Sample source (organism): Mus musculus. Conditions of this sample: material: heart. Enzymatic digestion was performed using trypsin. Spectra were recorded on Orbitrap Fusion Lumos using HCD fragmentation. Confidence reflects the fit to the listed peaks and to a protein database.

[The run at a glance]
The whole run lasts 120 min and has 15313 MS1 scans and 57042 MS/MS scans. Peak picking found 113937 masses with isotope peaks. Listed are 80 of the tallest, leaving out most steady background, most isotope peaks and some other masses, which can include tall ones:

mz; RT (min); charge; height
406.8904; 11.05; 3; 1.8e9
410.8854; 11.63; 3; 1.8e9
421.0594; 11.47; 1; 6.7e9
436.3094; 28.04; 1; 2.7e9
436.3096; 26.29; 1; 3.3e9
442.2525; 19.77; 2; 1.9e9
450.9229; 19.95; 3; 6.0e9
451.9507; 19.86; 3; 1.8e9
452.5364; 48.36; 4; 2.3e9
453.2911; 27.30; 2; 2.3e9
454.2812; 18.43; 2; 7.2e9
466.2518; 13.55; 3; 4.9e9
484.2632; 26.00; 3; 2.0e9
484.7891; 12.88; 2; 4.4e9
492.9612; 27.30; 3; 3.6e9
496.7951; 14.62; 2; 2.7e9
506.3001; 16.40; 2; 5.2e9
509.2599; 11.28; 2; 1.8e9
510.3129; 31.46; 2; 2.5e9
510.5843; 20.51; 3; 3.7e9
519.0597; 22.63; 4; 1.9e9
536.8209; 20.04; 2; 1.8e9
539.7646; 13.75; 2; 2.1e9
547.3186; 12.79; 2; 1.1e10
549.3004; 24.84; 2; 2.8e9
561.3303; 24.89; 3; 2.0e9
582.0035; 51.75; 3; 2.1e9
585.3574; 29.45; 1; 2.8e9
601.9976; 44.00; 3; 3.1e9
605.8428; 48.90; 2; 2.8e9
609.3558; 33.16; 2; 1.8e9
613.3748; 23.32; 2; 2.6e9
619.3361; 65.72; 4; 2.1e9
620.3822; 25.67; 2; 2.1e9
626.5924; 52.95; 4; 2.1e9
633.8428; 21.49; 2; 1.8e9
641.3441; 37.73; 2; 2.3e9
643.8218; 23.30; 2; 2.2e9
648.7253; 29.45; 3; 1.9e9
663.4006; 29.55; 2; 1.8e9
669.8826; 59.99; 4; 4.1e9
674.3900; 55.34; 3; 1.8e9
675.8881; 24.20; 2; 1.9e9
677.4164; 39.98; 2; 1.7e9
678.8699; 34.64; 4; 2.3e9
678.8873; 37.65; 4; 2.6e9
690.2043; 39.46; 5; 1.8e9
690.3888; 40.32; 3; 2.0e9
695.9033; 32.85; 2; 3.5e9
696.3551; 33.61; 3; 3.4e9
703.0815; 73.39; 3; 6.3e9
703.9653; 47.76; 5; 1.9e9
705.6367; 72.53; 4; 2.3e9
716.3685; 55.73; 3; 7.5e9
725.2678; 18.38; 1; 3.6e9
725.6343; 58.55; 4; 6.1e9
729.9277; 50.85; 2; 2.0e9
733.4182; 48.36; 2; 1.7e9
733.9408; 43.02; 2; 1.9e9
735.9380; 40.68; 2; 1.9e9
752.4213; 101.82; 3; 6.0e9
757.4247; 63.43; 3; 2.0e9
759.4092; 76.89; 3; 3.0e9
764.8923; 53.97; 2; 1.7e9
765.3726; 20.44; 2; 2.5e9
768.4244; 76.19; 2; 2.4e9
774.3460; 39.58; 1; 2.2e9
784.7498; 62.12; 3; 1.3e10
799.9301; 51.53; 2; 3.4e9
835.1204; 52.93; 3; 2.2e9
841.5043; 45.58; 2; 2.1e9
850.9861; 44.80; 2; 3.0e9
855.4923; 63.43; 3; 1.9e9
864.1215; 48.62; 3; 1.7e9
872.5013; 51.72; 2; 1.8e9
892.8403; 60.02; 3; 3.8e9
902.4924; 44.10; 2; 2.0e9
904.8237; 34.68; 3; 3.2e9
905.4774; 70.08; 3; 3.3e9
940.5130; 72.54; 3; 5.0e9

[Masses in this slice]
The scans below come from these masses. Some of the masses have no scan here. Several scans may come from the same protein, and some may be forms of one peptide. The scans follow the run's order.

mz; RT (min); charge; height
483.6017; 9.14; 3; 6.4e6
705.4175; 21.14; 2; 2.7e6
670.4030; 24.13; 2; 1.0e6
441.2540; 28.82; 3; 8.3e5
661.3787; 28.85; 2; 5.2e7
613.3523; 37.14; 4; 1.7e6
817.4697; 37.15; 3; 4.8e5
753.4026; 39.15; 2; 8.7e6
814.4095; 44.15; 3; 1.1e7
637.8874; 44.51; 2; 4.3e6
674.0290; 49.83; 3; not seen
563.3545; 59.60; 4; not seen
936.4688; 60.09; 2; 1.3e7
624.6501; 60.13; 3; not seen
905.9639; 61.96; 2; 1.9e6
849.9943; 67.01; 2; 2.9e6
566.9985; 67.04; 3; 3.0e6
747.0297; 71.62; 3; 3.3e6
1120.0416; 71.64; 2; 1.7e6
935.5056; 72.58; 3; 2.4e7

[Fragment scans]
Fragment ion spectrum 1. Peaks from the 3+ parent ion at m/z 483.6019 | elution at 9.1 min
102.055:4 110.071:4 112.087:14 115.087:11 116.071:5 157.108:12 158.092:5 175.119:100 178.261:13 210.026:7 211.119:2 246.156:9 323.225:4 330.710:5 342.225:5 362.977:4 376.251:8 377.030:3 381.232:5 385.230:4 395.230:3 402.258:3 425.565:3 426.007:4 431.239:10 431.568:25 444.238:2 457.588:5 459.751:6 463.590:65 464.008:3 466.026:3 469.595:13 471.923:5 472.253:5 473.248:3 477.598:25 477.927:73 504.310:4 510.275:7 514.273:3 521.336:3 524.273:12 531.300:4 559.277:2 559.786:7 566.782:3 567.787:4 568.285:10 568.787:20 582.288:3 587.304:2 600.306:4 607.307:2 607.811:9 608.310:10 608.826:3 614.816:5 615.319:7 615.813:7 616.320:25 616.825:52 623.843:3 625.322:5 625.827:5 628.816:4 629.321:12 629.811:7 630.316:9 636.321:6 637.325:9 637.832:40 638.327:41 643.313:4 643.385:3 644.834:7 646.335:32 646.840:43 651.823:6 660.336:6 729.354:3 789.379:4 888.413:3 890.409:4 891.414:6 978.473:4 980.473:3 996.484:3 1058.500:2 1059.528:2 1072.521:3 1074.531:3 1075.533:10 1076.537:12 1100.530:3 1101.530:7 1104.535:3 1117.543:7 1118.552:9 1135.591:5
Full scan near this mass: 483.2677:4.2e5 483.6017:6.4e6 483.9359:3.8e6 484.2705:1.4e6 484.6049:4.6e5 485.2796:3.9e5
Proposed peptide: (tmtpro)-AQREEEARR
Certainty: 0.99
Peak labels: 102.055 -> imm(E), 112.087 -> imm(R-NH3), 157.108 -> y1-H2O, 158.092 -> y1-NH3, 175.119 -> y1, 330.710 -> b3++, 376.251 -> b1, 385.230 -> y3-NH3, 395.230 -> b4++, 402.258 -> y3, 459.751 -> b5++, 473.248 -> y7++, 477.598 -> precursor-H2O+++, 477.927 -> precursor-NH3+++, 504.310 -> b2, 514.273 -> y4-NH3, 524.273 -> b6++, 531.300 -> y4, 559.786 -> b7++, 643.313 -> y5-NH3, 643.385 -> b3-NH3, 660.336 -> y5, 789.379 -> y6

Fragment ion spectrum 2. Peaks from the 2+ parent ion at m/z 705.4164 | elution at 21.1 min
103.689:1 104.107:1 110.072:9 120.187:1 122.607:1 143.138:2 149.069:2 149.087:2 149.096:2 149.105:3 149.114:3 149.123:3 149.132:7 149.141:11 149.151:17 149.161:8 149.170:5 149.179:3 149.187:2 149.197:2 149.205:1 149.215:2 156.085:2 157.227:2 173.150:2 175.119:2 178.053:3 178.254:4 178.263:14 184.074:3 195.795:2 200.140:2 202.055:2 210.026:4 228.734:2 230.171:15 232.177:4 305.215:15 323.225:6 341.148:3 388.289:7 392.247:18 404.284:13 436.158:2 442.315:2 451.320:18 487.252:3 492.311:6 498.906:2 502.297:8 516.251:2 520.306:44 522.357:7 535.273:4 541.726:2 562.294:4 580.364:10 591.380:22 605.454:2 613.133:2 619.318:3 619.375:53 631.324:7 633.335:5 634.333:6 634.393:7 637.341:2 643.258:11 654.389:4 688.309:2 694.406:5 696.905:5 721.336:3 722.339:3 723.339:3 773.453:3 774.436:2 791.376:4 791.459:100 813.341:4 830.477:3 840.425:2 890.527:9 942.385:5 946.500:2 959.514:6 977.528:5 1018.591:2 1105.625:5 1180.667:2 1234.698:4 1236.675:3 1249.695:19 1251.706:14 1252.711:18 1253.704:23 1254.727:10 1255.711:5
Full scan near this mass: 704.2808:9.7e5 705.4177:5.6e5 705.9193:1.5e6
Proposed peptide: (tmtpro)-SQVPNEK(tmtpro)
Certainty: 0.99
Peak labels: 305.215 -> whole tag, 341.148 -> internal PNE, 392.247 -> b1, 451.320 -> y1, 492.311 -> a2, 502.297 -> b2-H2O, 520.306 -> b2, 580.364 -> y2, 591.380 -> a3, 619.375 -> b3, 694.406 -> y3, 696.905 -> precursor-NH3++, 773.453 -> y4-H2O, 774.436 -> y4-NH3, 791.459 -> y4, 830.477 -> b5, 890.527 -> y5, 959.514 -> b6, 1018.591 -> y6

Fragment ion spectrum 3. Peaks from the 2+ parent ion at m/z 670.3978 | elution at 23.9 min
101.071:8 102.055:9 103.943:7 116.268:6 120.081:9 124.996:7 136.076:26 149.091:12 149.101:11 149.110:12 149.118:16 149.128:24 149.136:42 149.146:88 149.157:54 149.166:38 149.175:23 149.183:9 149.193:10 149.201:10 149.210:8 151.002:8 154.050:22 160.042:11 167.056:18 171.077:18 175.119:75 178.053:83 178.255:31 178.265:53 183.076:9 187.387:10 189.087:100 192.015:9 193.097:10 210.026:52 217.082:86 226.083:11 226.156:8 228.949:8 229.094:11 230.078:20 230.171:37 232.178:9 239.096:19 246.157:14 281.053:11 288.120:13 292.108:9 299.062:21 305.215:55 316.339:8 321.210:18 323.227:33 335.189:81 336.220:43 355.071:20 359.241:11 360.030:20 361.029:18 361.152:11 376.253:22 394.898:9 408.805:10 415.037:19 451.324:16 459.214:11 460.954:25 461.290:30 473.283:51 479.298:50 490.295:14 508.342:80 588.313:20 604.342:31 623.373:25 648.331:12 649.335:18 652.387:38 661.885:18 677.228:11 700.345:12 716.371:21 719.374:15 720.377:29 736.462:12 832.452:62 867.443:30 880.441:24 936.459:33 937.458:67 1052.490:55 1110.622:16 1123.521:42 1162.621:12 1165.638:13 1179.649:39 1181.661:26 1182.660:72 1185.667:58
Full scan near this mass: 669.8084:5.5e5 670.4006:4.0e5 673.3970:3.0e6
Proposed peptide: (tmtpro)-ANNIDGK(tmtpro)
Certainty: 0.90
Peak labels: 305.215 -> whole tag, 376.253 -> b1, 451.324 -> y1, 490.295 -> b2, 508.342 -> y2, 604.342 -> b3, 623.373 -> y3, 661.885 -> precursor-NH3++, 736.462 -> y4, 832.452 -> b5

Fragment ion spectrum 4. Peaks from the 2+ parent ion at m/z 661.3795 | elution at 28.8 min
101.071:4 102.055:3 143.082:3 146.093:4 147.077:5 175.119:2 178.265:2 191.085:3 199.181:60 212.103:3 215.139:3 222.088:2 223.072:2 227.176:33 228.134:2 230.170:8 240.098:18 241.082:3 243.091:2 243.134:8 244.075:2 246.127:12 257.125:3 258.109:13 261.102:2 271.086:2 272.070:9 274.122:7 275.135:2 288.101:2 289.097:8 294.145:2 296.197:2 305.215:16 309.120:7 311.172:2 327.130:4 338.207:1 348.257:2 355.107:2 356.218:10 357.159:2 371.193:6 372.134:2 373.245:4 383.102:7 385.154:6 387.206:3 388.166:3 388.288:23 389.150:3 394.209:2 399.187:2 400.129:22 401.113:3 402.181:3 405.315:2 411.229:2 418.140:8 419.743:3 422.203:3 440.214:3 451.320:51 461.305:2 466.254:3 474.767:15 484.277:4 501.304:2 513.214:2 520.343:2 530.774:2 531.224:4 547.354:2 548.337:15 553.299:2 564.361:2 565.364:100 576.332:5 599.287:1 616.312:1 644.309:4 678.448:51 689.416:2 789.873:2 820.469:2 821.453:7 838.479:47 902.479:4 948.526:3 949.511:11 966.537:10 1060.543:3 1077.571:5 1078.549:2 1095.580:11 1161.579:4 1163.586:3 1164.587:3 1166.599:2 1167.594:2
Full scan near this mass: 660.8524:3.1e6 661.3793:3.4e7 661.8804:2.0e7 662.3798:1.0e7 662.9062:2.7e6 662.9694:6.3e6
Proposed peptide: IIEQC(cam)LNK(tmtpro)
Certainty: 0.99
Peak labels: 101.071 -> imm(Q), 102.055 -> imm(E), 199.181 -> a2, 215.139 -> internal IE-CO, 227.176 -> b2, 228.134 -> internal LN, 240.098 -> internal EQ-H2O, 243.134 -> internal IE, 246.127 -> internal C(cam)L-CO, 258.109 -> internal EQ, 261.102 -> internal QC(cam)-CO, 274.122 -> internal C(cam)L, 289.097 -> internal QC(cam), 305.215 -> whole tag, 338.207 -> b3-H2O, 356.218 -> b3, 371.193 -> internal IEQ, 388.166 -> internal C(cam)LN, 400.129 -> internal EQC(cam)-H2O, 402.181 -> internal QC(cam)L, 411.229 -> y4-NH3++, 418.140 -> internal EQC(cam), 419.743 -> y4++, 451.320 -> y1, 484.277 -> b4, 531.224 -> internal IEQC(cam), 547.354 -> y2-H2O, 548.337 -> y2-NH3, 565.364 -> y2, 616.312 -> a5, 644.309 -> b5, 678.448 -> y3, 820.469 -> y4-H2O, 821.453 -> y4-NH3, 838.479 -> y4, 949.511 -> y5-NH3, 966.537 -> y5, 1077.571 -> y6-H2O, 1078.549 -> y6-NH3, 1095.580 -> y6

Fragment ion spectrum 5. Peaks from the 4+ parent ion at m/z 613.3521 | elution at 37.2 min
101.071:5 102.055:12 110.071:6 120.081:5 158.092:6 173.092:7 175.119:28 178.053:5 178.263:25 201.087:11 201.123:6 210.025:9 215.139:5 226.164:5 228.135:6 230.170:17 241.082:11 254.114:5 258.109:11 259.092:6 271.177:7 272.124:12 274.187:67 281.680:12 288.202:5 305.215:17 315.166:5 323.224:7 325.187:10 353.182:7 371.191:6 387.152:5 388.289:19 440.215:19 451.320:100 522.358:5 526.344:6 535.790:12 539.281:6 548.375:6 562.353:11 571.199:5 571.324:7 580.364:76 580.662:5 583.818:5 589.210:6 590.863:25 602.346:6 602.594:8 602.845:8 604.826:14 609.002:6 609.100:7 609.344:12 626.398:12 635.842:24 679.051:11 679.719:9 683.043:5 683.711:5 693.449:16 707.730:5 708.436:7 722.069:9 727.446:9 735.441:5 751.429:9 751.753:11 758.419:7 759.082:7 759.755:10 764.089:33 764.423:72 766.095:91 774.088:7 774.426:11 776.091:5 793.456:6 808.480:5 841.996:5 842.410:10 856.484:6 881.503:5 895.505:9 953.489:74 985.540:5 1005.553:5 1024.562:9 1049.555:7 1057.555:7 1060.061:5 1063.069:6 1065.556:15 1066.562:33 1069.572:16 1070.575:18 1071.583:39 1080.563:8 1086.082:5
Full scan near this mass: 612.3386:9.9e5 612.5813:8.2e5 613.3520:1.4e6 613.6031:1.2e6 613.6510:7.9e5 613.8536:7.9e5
Proposed peptide: (tmtpro)-VGASK(tmtpro)EEREETPIQLR
Certainty: 0.90
Peak labels: 101.071 -> imm(Q), 102.055 -> imm(E), 158.092 -> y1-NH3, 175.119 -> y1, 271.177 -> y2-NH3, 288.202 -> y2, 305.215 -> whole tag, 526.344 -> b5++, 571.324 -> y9++, 590.863 -> b6++, 609.002 -> b11+++, 609.100 -> precursor-NH3++++, 626.398 -> y5, 635.842 -> y10++, 679.051 -> b13+++, 683.043 -> y15+++, 727.446 -> y6, 856.484 -> y7, 985.540 -> y8

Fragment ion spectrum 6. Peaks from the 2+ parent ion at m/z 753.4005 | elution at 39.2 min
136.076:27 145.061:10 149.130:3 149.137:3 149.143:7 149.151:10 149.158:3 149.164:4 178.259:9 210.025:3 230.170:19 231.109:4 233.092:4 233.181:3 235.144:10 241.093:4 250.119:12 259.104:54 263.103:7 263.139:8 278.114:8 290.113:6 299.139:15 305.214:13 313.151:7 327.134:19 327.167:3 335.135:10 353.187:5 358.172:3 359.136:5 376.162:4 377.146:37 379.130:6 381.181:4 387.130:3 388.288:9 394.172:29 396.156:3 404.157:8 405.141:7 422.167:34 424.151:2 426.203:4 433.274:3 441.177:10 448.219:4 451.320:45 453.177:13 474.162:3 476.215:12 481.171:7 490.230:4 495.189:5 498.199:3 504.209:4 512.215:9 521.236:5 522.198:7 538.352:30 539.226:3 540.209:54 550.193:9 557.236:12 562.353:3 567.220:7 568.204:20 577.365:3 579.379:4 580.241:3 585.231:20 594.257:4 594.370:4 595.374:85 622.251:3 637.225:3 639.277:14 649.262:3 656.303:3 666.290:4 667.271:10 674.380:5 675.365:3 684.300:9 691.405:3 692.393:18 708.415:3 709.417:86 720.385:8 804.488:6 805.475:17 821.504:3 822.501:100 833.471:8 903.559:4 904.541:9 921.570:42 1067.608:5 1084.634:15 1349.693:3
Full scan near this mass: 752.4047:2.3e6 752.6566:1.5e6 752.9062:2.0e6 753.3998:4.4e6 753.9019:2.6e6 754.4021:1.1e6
Proposed peptide: SGNYYVLNGSK(tmtpro)
Certainty: 0.99
Peak labels: 136.076 -> imm(Y), 145.061 -> b2, 231.109 -> a3, 235.144 -> internal YV-CO, 241.093 -> b3-H2O, 250.119 -> internal NY-CO, 259.104 -> b3, 263.139 -> internal YV, 278.114 -> internal NY, 299.139 -> internal YY-CO, 305.214 -> whole tag, 327.134 -> internal YY, 335.135 -> internal GNY, 394.172 -> a4, 404.157 -> b4-H2O, 405.141 -> b4-NH3, 422.167 -> b4, 426.203 -> internal YYV, 441.177 -> internal NYY, 451.320 -> y1, 498.199 -> internal GNYY, 538.352 -> y2, 557.236 -> a5, 567.220 -> b5-H2O, 568.204 -> b5-NH3, 577.365 -> y3-H2O, 585.231 -> b5, 595.374 -> y3, 656.303 -> a6, 666.290 -> b6-H2O, 667.271 -> b6-NH3, 684.300 -> b6, 691.405 -> y4-H2O, 692.393 -> y4-NH3, 709.417 -> y4, 804.488 -> y5-H2O, 805.475 -> y5-NH3, 822.501 -> y5, 903.559 -> y6-H2O, 904.541 -> y6-NH3, 921.570 -> y6, 1067.608 -> y7-NH3, 1084.634 -> y7

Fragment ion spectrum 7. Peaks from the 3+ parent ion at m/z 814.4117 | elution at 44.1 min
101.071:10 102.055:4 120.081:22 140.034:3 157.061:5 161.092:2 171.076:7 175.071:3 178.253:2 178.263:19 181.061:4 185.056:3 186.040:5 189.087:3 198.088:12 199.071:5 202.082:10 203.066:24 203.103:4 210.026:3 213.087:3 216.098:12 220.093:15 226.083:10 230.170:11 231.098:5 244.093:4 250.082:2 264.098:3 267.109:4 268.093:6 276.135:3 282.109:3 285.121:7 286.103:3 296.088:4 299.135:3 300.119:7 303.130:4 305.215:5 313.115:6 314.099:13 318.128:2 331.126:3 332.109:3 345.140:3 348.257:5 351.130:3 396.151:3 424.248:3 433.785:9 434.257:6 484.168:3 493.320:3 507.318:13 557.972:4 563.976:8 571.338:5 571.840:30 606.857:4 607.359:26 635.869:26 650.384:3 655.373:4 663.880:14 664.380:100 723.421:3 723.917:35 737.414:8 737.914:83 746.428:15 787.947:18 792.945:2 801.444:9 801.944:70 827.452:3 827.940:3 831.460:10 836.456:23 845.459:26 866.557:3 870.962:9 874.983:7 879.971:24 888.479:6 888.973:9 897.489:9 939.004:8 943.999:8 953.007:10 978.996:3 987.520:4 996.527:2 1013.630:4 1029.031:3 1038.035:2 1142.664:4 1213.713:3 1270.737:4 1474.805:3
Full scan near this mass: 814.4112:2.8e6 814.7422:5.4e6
Proposed peptide: (tmtpro)-EK(tmtpro)FEAGGFQSSQSTENS
Certainty: 0.99
Peak labels: 101.071 -> imm(Q), 102.055 -> imm(E), 120.081 -> imm(F), 157.061 -> internal SS-H2O, 161.092 -> internal ST-CO, 171.076 -> internal ST-H2O, 175.071 -> internal SS, 189.087 -> internal ST, 198.088 -> internal QS-H2O, 202.082 -> y2-H2O, 203.066 -> y2-NH3, 203.103 -> internal TE-CO, 213.087 -> internal TE-H2O, 216.098 -> internal QS, 220.093 -> y2, 226.083 -> internal EN-H2O, 231.098 -> internal TE, 244.093 -> internal EN, 276.135 -> internal FQ, 285.121 -> internal QSS-H2O, 300.119 -> internal STE-H2O, 303.130 -> internal QSS, 305.215 -> whole tag, 318.128 -> internal STE, 331.126 -> y3-H2O, 332.109 -> y3-NH3, 345.140 -> internal TEN, 433.785 -> b2++, 434.257 -> b1, 507.318 -> b3++, 571.840 -> b4++, 607.359 -> b5++, 635.869 -> b6++, 655.373 -> b7-H2O++, 664.380 -> b7++, 737.914 -> b8++, 792.945 -> b9-H2O++, 801.944 -> b9++, 836.456 -> b10-H2O++, 845.459 -> b10++, 866.557 -> b2, 879.971 -> b11-H2O++, 888.973 -> b11++, 943.999 -> b12-H2O++, 953.007 -> b12++, 987.520 -> b13-H2O++, 996.527 -> b13++, 1013.630 -> b3, 1038.035 -> b14-H2O++, 1142.664 -> b4, 1213.713 -> b5, 1270.737 -> b6

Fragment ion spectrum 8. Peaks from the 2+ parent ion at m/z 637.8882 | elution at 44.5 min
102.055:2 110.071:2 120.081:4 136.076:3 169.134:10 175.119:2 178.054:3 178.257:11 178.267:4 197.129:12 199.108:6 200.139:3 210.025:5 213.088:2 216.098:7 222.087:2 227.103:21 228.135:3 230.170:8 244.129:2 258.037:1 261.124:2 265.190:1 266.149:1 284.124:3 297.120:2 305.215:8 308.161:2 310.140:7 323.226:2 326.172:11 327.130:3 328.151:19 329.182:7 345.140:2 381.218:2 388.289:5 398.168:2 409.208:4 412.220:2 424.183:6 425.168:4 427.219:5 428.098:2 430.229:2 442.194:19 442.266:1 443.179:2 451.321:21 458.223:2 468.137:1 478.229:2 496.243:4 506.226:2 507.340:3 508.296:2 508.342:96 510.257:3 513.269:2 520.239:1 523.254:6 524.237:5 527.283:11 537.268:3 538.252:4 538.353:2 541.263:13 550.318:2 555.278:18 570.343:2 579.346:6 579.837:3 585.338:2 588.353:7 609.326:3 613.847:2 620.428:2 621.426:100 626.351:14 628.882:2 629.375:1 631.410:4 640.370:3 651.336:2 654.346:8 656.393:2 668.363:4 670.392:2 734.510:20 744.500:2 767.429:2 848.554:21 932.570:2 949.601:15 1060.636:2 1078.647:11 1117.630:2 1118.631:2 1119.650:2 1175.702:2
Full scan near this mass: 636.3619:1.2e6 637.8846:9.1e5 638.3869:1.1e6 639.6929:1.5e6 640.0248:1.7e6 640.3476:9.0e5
Proposed peptide: VPETNILGK(tmtpro)
Certainty: 0.99
Peak labels: 102.055 -> imm(E), 169.134 -> a2, 197.129 -> b2, 199.108 -> internal PE-CO, 200.139 -> internal NI-CO, 216.098 -> internal TN, 227.103 -> internal PE, 228.135 -> internal NI, 305.215 -> whole tag, 308.161 -> b3-H2O, 310.140 -> internal PET-H2O, 326.172 -> b3, 327.130 -> internal ETN-H2O, 328.151 -> internal PET, 329.182 -> internal TNI, 345.140 -> internal ETN, 409.208 -> b4-H2O, 427.219 -> b4, 442.194 -> internal PETN, 442.266 -> internal TNIL, 451.321 -> y1, 458.223 -> internal ETNI, 508.342 -> y2, 513.269 -> a5, 523.254 -> b5-H2O, 524.237 -> b5-NH3, 541.263 -> b5, 555.278 -> internal PETNI, 579.346 -> y8-H2O++, 579.837 -> y8-NH3++, 588.353 -> y8++, 621.426 -> y3, 626.351 -> a6, 628.882 -> precursor-H2O++, 629.375 -> precursor-NH3++, 654.346 -> b6, 668.363 -> internal PETNIL, 734.510 -> y4, 767.429 -> b7, 848.554 -> y5, 932.570 -> y6-NH3, 949.601 -> y6, 1060.636 -> y7-H2O, 1078.647 -> y7, 1175.702 -> y8

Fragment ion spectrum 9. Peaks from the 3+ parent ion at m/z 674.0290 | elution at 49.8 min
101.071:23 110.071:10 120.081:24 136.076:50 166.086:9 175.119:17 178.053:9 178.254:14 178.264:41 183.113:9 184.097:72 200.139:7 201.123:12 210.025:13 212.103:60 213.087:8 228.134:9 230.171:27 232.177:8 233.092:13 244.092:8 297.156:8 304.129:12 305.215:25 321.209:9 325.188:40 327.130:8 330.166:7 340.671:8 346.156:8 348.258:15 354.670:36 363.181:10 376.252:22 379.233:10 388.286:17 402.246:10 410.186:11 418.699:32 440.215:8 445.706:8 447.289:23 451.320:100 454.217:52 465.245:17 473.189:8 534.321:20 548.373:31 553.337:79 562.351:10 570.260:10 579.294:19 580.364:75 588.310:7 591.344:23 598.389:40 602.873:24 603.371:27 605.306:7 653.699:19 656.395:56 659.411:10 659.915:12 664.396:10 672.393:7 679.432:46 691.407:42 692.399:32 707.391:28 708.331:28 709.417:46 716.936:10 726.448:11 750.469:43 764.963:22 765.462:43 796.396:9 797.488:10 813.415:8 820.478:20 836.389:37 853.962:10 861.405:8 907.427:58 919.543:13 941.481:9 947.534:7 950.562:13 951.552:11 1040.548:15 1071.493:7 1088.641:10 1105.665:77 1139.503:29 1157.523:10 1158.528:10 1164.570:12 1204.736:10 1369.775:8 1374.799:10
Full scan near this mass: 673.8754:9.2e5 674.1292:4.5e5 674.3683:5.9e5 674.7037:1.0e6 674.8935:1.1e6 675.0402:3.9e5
Proposed peptide: (tmtpro)-C(cam)NEQAYSIAVEK(tmtpro)
Certainty: 0.99
Peak labels: 101.071 -> imm(Q), 136.076 -> imm(Y), 305.215 -> whole tag, 451.320 -> y1, 465.245 -> b1, 562.351 -> y2-H2O, 579.294 -> b2, 580.364 -> y2, 679.432 -> y3, 708.331 -> b3, 750.469 -> y4, 836.389 -> b4, 907.427 -> b5, 1139.503 -> b7-H2O, 1157.523 -> b7, 1158.528 -> b7 isotope

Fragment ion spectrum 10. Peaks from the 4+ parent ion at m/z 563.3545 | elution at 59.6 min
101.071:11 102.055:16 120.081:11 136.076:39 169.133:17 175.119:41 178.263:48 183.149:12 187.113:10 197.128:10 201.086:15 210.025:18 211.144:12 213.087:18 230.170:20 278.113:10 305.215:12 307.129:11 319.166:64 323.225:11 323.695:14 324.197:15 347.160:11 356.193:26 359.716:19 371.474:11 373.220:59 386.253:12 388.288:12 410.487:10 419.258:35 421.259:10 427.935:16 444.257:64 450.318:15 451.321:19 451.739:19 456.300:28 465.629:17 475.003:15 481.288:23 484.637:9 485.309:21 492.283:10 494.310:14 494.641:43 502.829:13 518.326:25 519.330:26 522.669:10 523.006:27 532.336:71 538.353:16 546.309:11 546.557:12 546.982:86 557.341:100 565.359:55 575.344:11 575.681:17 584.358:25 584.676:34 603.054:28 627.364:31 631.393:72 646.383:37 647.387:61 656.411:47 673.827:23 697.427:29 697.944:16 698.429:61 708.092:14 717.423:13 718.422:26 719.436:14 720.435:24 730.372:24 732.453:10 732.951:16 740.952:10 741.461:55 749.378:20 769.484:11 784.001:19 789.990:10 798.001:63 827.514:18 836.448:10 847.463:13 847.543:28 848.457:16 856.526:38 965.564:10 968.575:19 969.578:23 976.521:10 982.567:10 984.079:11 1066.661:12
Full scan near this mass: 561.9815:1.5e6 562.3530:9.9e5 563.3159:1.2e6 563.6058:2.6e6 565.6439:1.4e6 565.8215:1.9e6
Proposed peptide: (tmtpro)-RK(tmtpro)QYPISLVLAPTR
Certainty: 0.99
Peak labels: 101.071 -> imm(Q), 136.076 -> imm(Y), 175.119 -> y1, 187.113 -> y3++, 305.215 -> whole tag, 356.193 -> y3-NH3, 373.220 -> y3, 427.935 -> b5+++, 444.257 -> y4, 465.629 -> b6+++, 485.309 -> y9++, 494.641 -> b7+++, 502.829 -> b3-NH3++, 532.336 -> b8+++, 557.341 -> y5, 565.359 -> b9+++, 584.358 -> b4-NH3++, 603.054 -> b10+++, 656.411 -> y6, 697.944 -> b6++, 732.453 -> b7-H2O++, 732.951 -> b7-NH3++, 741.461 -> b7++, 798.001 -> b8++, 847.543 -> b9++, 856.526 -> y8, 1066.661 -> y10

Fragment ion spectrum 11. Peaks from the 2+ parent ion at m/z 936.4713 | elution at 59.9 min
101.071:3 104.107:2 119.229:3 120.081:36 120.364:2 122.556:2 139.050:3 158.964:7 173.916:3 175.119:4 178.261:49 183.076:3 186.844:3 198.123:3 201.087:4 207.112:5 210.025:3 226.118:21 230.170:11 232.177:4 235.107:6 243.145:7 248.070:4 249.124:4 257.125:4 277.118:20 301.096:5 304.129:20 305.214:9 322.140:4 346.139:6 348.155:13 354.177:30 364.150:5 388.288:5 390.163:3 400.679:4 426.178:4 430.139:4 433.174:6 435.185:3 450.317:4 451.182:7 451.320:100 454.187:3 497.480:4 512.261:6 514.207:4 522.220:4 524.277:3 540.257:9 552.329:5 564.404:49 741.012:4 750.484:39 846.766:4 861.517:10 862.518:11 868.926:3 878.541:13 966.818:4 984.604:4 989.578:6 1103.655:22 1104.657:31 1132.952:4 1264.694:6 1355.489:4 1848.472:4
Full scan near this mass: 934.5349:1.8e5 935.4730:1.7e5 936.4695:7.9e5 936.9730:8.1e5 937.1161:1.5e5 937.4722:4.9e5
Proposed peptide: SSFEASC(cam)PQQWIK(tmtpro)
Certainty: 0.99
Peak labels: 101.071 -> imm(Q), 120.081 -> imm(F), 183.076 -> internal EA-H2O, 198.123 -> internal PQ-CO, 201.087 -> internal EA, 207.112 -> internal SF-CO, 226.118 -> internal PQ, 235.107 -> internal SF, 248.070 -> internal SC(cam), 249.124 -> internal FE-CO, 257.125 -> internal QQ, 277.118 -> internal FE, 304.129 -> b3-H2O, 305.214 -> whole tag, 322.140 -> b3, 346.139 -> internal SFE-H2O, 348.155 -> internal FEA, 354.177 -> internal PQQ, 364.150 -> internal SFE, 433.174 -> b4-H2O, 435.185 -> internal SFEA, 451.182 -> b4, 451.320 -> y1, 514.207 -> internal C(cam)PQQ, 522.220 -> b5, 540.257 -> internal PQQW, 552.329 -> y6++, 564.404 -> y2, 750.484 -> y3, 861.517 -> y4-NH3, 862.518 -> y4-NH3 isotope, 878.541 -> y4, 989.578 -> y5-NH3, 1103.655 -> y6

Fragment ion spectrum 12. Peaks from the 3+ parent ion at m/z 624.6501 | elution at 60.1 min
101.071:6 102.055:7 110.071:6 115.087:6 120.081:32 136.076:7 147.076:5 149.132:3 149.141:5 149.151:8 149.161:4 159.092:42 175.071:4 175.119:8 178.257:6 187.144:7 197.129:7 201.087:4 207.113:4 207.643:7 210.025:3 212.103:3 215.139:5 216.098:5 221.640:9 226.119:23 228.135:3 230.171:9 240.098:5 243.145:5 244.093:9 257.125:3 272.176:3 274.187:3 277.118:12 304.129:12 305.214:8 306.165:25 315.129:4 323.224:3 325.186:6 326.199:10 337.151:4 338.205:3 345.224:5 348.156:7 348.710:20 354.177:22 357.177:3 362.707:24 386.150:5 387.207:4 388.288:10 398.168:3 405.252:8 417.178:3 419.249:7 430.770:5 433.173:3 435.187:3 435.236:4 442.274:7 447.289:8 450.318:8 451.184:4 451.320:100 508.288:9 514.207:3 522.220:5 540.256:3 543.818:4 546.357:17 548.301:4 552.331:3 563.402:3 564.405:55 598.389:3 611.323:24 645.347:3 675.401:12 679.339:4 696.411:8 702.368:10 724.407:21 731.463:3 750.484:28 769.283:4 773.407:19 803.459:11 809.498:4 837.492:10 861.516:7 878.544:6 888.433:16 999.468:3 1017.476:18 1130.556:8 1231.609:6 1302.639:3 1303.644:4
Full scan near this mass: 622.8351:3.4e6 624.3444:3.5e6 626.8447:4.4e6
The same neutral mass as scan 11, in a different charge state and at about the same time. Shared peaks include scan 11's b4, b5, y1, y2, y3, y4 and y6++.
Proposed peptide: SSFEASC(cam)PQQWIK(tmtpro)
Certainty: 0.99
Peak labels: 101.071 -> imm(Q), 102.055 -> imm(E), 120.081 -> imm(F), 147.076 -> a2, 159.092 -> imm(W), 175.071 -> b2, 304.129 -> b3-H2O, 305.214 -> whole tag, 348.156 -> internal FEA, 354.177 -> internal PQQ, 386.150 -> internal C(cam)PQ, 433.173 -> b4-H2O, 435.187 -> internal SFEA, 451.184 -> b4, 451.320 -> y1, 514.207 -> internal C(cam)PQQ, 522.220 -> b5, 540.256 -> internal PQQW, 543.818 -> y6-NH3++, 552.331 -> y6++, 564.405 -> y2, 750.484 -> y3, 769.283 -> b7, 861.516 -> y4-NH3, 878.544 -> y4

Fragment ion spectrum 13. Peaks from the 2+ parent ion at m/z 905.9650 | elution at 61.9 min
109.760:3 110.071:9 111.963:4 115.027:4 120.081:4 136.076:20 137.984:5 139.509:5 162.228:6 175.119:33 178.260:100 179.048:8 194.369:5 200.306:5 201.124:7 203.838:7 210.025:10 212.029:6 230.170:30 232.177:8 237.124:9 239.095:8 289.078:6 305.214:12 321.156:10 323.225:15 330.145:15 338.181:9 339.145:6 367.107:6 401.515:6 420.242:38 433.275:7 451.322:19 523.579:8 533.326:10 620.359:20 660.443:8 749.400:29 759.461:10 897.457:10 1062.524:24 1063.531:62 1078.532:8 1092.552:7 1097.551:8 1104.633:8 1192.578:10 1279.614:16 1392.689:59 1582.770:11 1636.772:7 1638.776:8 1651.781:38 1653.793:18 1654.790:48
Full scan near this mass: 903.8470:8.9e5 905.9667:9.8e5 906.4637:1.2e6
Proposed peptide: (tmtpro)-DLSEPYSIYTYR
Certainty: 0.85
Peak labels: 136.076 -> imm(Y), 175.119 -> y1, 305.214 -> whole tag, 321.156 -> y2-NH3, 338.181 -> y2, 420.242 -> b1, 533.326 -> b2, 620.359 -> b3, 749.400 -> b4, 897.457 -> precursor-NH3++, 1062.524 -> y8, 1078.532 -> b7-H2O

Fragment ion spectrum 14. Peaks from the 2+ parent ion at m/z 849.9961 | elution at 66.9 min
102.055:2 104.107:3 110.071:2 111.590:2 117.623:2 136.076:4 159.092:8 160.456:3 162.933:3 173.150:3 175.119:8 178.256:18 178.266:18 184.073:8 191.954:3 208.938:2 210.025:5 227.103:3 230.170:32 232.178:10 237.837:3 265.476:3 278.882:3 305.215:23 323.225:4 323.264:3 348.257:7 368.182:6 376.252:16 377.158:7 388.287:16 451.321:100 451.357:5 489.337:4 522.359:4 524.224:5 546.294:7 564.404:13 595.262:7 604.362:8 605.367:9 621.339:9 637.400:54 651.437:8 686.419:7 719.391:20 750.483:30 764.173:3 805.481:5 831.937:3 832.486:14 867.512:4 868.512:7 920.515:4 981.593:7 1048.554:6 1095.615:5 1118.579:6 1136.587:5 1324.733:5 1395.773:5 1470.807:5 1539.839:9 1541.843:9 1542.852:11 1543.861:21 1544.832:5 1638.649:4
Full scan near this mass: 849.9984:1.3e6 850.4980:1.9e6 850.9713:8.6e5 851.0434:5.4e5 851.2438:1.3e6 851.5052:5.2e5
Proposed peptide: (tmtpro)-ALDDISESIK(tmtpro)
Certainty: 0.99
Peak labels: 102.055 -> imm(E), 305.215 -> whole tag, 348.257 -> a1, 376.252 -> b1, 451.321 -> y1, 489.337 -> b2, 564.404 -> y2, 604.362 -> b3, 651.437 -> y3, 719.391 -> b4, 867.512 -> y5, 1048.554 -> b7, 1095.615 -> y7

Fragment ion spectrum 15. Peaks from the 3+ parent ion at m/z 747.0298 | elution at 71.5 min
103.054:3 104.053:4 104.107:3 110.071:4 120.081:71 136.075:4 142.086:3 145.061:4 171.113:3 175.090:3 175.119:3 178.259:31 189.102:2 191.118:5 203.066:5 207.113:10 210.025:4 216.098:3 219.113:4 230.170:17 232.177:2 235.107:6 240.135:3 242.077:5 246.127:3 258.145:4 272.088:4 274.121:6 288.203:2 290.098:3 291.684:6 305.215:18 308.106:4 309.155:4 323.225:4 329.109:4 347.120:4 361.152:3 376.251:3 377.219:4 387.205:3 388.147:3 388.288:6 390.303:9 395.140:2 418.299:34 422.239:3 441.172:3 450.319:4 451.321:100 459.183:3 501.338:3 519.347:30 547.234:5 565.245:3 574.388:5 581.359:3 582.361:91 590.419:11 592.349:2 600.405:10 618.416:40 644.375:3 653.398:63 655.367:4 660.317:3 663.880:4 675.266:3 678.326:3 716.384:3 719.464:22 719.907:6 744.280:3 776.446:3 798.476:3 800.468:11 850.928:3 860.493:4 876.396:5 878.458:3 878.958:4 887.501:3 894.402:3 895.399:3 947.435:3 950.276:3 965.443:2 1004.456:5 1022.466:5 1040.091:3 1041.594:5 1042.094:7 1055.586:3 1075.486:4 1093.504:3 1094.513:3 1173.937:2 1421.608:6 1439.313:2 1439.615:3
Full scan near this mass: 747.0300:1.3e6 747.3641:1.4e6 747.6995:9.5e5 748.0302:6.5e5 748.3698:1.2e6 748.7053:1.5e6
Proposed peptide: LGSFC(cam)LSEAGAGSDSFAMK(tmtpro)
Certainty: 0.99
Peak labels: 104.053 -> imm(M), 120.081 -> imm(F), 145.061 -> internal GS, 171.113 -> b2, 191.118 -> internal FA-CO, 203.066 -> internal SD, 207.113 -> internal SF-CO, 216.098 -> internal AGS, 219.113 -> internal FA, 235.107 -> internal SF, 240.135 -> b3-H2O, 246.127 -> internal C(cam)L-CO, 258.145 -> b3, 272.088 -> internal SDS-H2O, 274.121 -> internal C(cam)L, 290.098 -> internal SDS, 291.684 -> y2++, 305.215 -> whole tag, 308.106 -> internal FC(cam), 347.120 -> internal GSDS, 361.152 -> internal C(cam)LS, 387.205 -> b4-H2O, 395.140 -> internal SFC(cam), 451.321 -> y1, 547.234 -> b5-H2O, 565.245 -> b5, 582.361 -> y2, 653.398 -> y3, 660.317 -> b6-H2O, 678.326 -> b6, 800.468 -> y4, 876.396 -> b8-H2O, 887.501 -> y5, 894.402 -> b8, 895.399 -> b8 isotope, 947.435 -> b9-H2O, 965.443 -> b9, 1004.456 -> b10-H2O, 1022.466 -> b10, 1075.486 -> b11-H2O, 1093.504 -> b11, 1094.513 -> b11 isotope, 1421.608 -> b15-H2O, 1439.615 -> b15

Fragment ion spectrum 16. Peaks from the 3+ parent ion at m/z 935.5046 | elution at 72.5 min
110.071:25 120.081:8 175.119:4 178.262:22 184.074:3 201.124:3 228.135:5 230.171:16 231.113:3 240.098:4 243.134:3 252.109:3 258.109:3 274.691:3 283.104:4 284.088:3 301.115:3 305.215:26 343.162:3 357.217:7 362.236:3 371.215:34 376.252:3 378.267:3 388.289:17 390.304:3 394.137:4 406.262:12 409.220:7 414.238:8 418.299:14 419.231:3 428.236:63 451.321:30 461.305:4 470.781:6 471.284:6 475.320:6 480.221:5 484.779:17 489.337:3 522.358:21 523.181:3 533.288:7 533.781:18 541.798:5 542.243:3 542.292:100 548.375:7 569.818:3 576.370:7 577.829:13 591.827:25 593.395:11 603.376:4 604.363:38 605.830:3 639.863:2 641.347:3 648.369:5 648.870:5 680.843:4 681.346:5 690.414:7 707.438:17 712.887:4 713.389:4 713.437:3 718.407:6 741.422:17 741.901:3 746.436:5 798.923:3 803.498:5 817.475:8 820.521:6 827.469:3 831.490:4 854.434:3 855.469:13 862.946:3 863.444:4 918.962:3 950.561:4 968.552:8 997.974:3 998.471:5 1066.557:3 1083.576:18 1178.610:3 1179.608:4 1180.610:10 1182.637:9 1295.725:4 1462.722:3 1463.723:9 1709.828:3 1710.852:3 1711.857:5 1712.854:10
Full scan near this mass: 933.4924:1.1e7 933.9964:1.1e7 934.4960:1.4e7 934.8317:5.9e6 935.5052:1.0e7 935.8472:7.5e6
Proposed peptide: (tmtpro)-LGEHNINVLEGNEQFVNAAK(tmtpro)
Certainty: 0.90
Peak labels: 110.071 -> imm(H), 120.081 -> imm(F), 283.104 -> internal EGN-H2O, 301.115 -> internal EGN, 305.215 -> whole tag, 371.215 -> b4++, 390.304 -> a1, 418.299 -> b1, 419.231 -> b5-H2O++, 428.236 -> b5++, 451.321 -> y1, 475.320 -> b2, 484.779 -> b6++, 522.358 -> y2, 533.288 -> b7-NH3++, 541.798 -> b7++, 576.370 -> a3, 593.395 -> y3, 604.363 -> b3, 690.414 -> y4-NH3, 707.438 -> y4, 741.422 -> b4, 827.469 -> a5, 855.469 -> b5, 968.552 -> b6

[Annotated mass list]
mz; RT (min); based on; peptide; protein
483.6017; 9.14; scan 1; (tmtpro)-AQREEEARR; St13
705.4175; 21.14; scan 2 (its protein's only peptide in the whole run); (tmtpro)-SQVPNEK(tmtpro); Nudt9 (rests on one peptide)
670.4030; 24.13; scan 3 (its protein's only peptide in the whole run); (tmtpro)-ANNIDGK(tmtpro); Wdsub1 (rests on one peptide)
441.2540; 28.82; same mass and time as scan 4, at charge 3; IIEQC(cam)LNK(tmtpro); Ndufs2
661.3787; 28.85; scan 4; IIEQC(cam)LNK(tmtpro); Ndufs2
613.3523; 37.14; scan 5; (tmtpro)-VGASK(tmtpro)EEREETPIQLR; Tcap
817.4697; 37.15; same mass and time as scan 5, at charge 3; (tmtpro)-VGASK(tmtpro)EEREETPIQLR; Tcap
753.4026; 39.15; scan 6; SGNYYVLNGSK(tmtpro); Acadsb
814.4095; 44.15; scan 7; (tmtpro)-EK(tmtpro)FEAGGFQSSQSTENS; Coa6
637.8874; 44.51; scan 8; VPETNILGK(tmtpro); Acadsb
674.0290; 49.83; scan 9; (tmtpro)-C(cam)NEQAYSIAVEK(tmtpro); Ndufs2
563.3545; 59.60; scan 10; (tmtpro)-RK(tmtpro)QYPISLVLAPTR; D1Pas1 (or a close relative)
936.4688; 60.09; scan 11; SSFEASC(cam)PQQWIK(tmtpro); Coa6
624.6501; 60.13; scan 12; SSFEASC(cam)PQQWIK(tmtpro); Coa6
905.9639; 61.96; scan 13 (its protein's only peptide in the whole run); (tmtpro)-DLSEPYSIYTYR; Naa30 (rests on one peptide)
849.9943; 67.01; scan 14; (tmtpro)-ALDDISESIK(tmtpro); Rexo2
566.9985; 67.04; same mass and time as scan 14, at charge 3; (tmtpro)-ALDDISESIK(tmtpro); Rexo2
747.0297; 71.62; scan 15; LGSFC(cam)LSEAGAGSDSFAMK(tmtpro); Acadsb
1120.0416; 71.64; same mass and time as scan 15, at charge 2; LGSFC(cam)LSEAGAGSDSFAMK(tmtpro); Acadsb
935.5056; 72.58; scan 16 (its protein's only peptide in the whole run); (tmtpro)-LGEHNINVLEGNEQFVNAAK(tmtpro); Prss3 (rests on one peptide)

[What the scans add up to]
- Scans 4 and 9: 2 peptides of NADH dehydrogenase [ubiquinone] iron-sulfur protein 2, mitochondrial (Ndufs2, Q91WD5). These scans cover residues 146-157 and 343-350 of its 463 residues.
- Scans 6, 8 and 15: 3 peptides of Short/branched chain specific acyl-CoA dehydrogenase, mitochondrial (Acadsb, Q9DBL1). These scans cover residues 171-189, 195-205 and 270-278 of its 432 residues.
- Scans 7, 11 and 12: 2 peptides of Cytochrome c oxidase assembly factor 6 homolog (Coa6, Q8BGD8). These scans cover residues 38-50 and 63-79 of its 79 residues.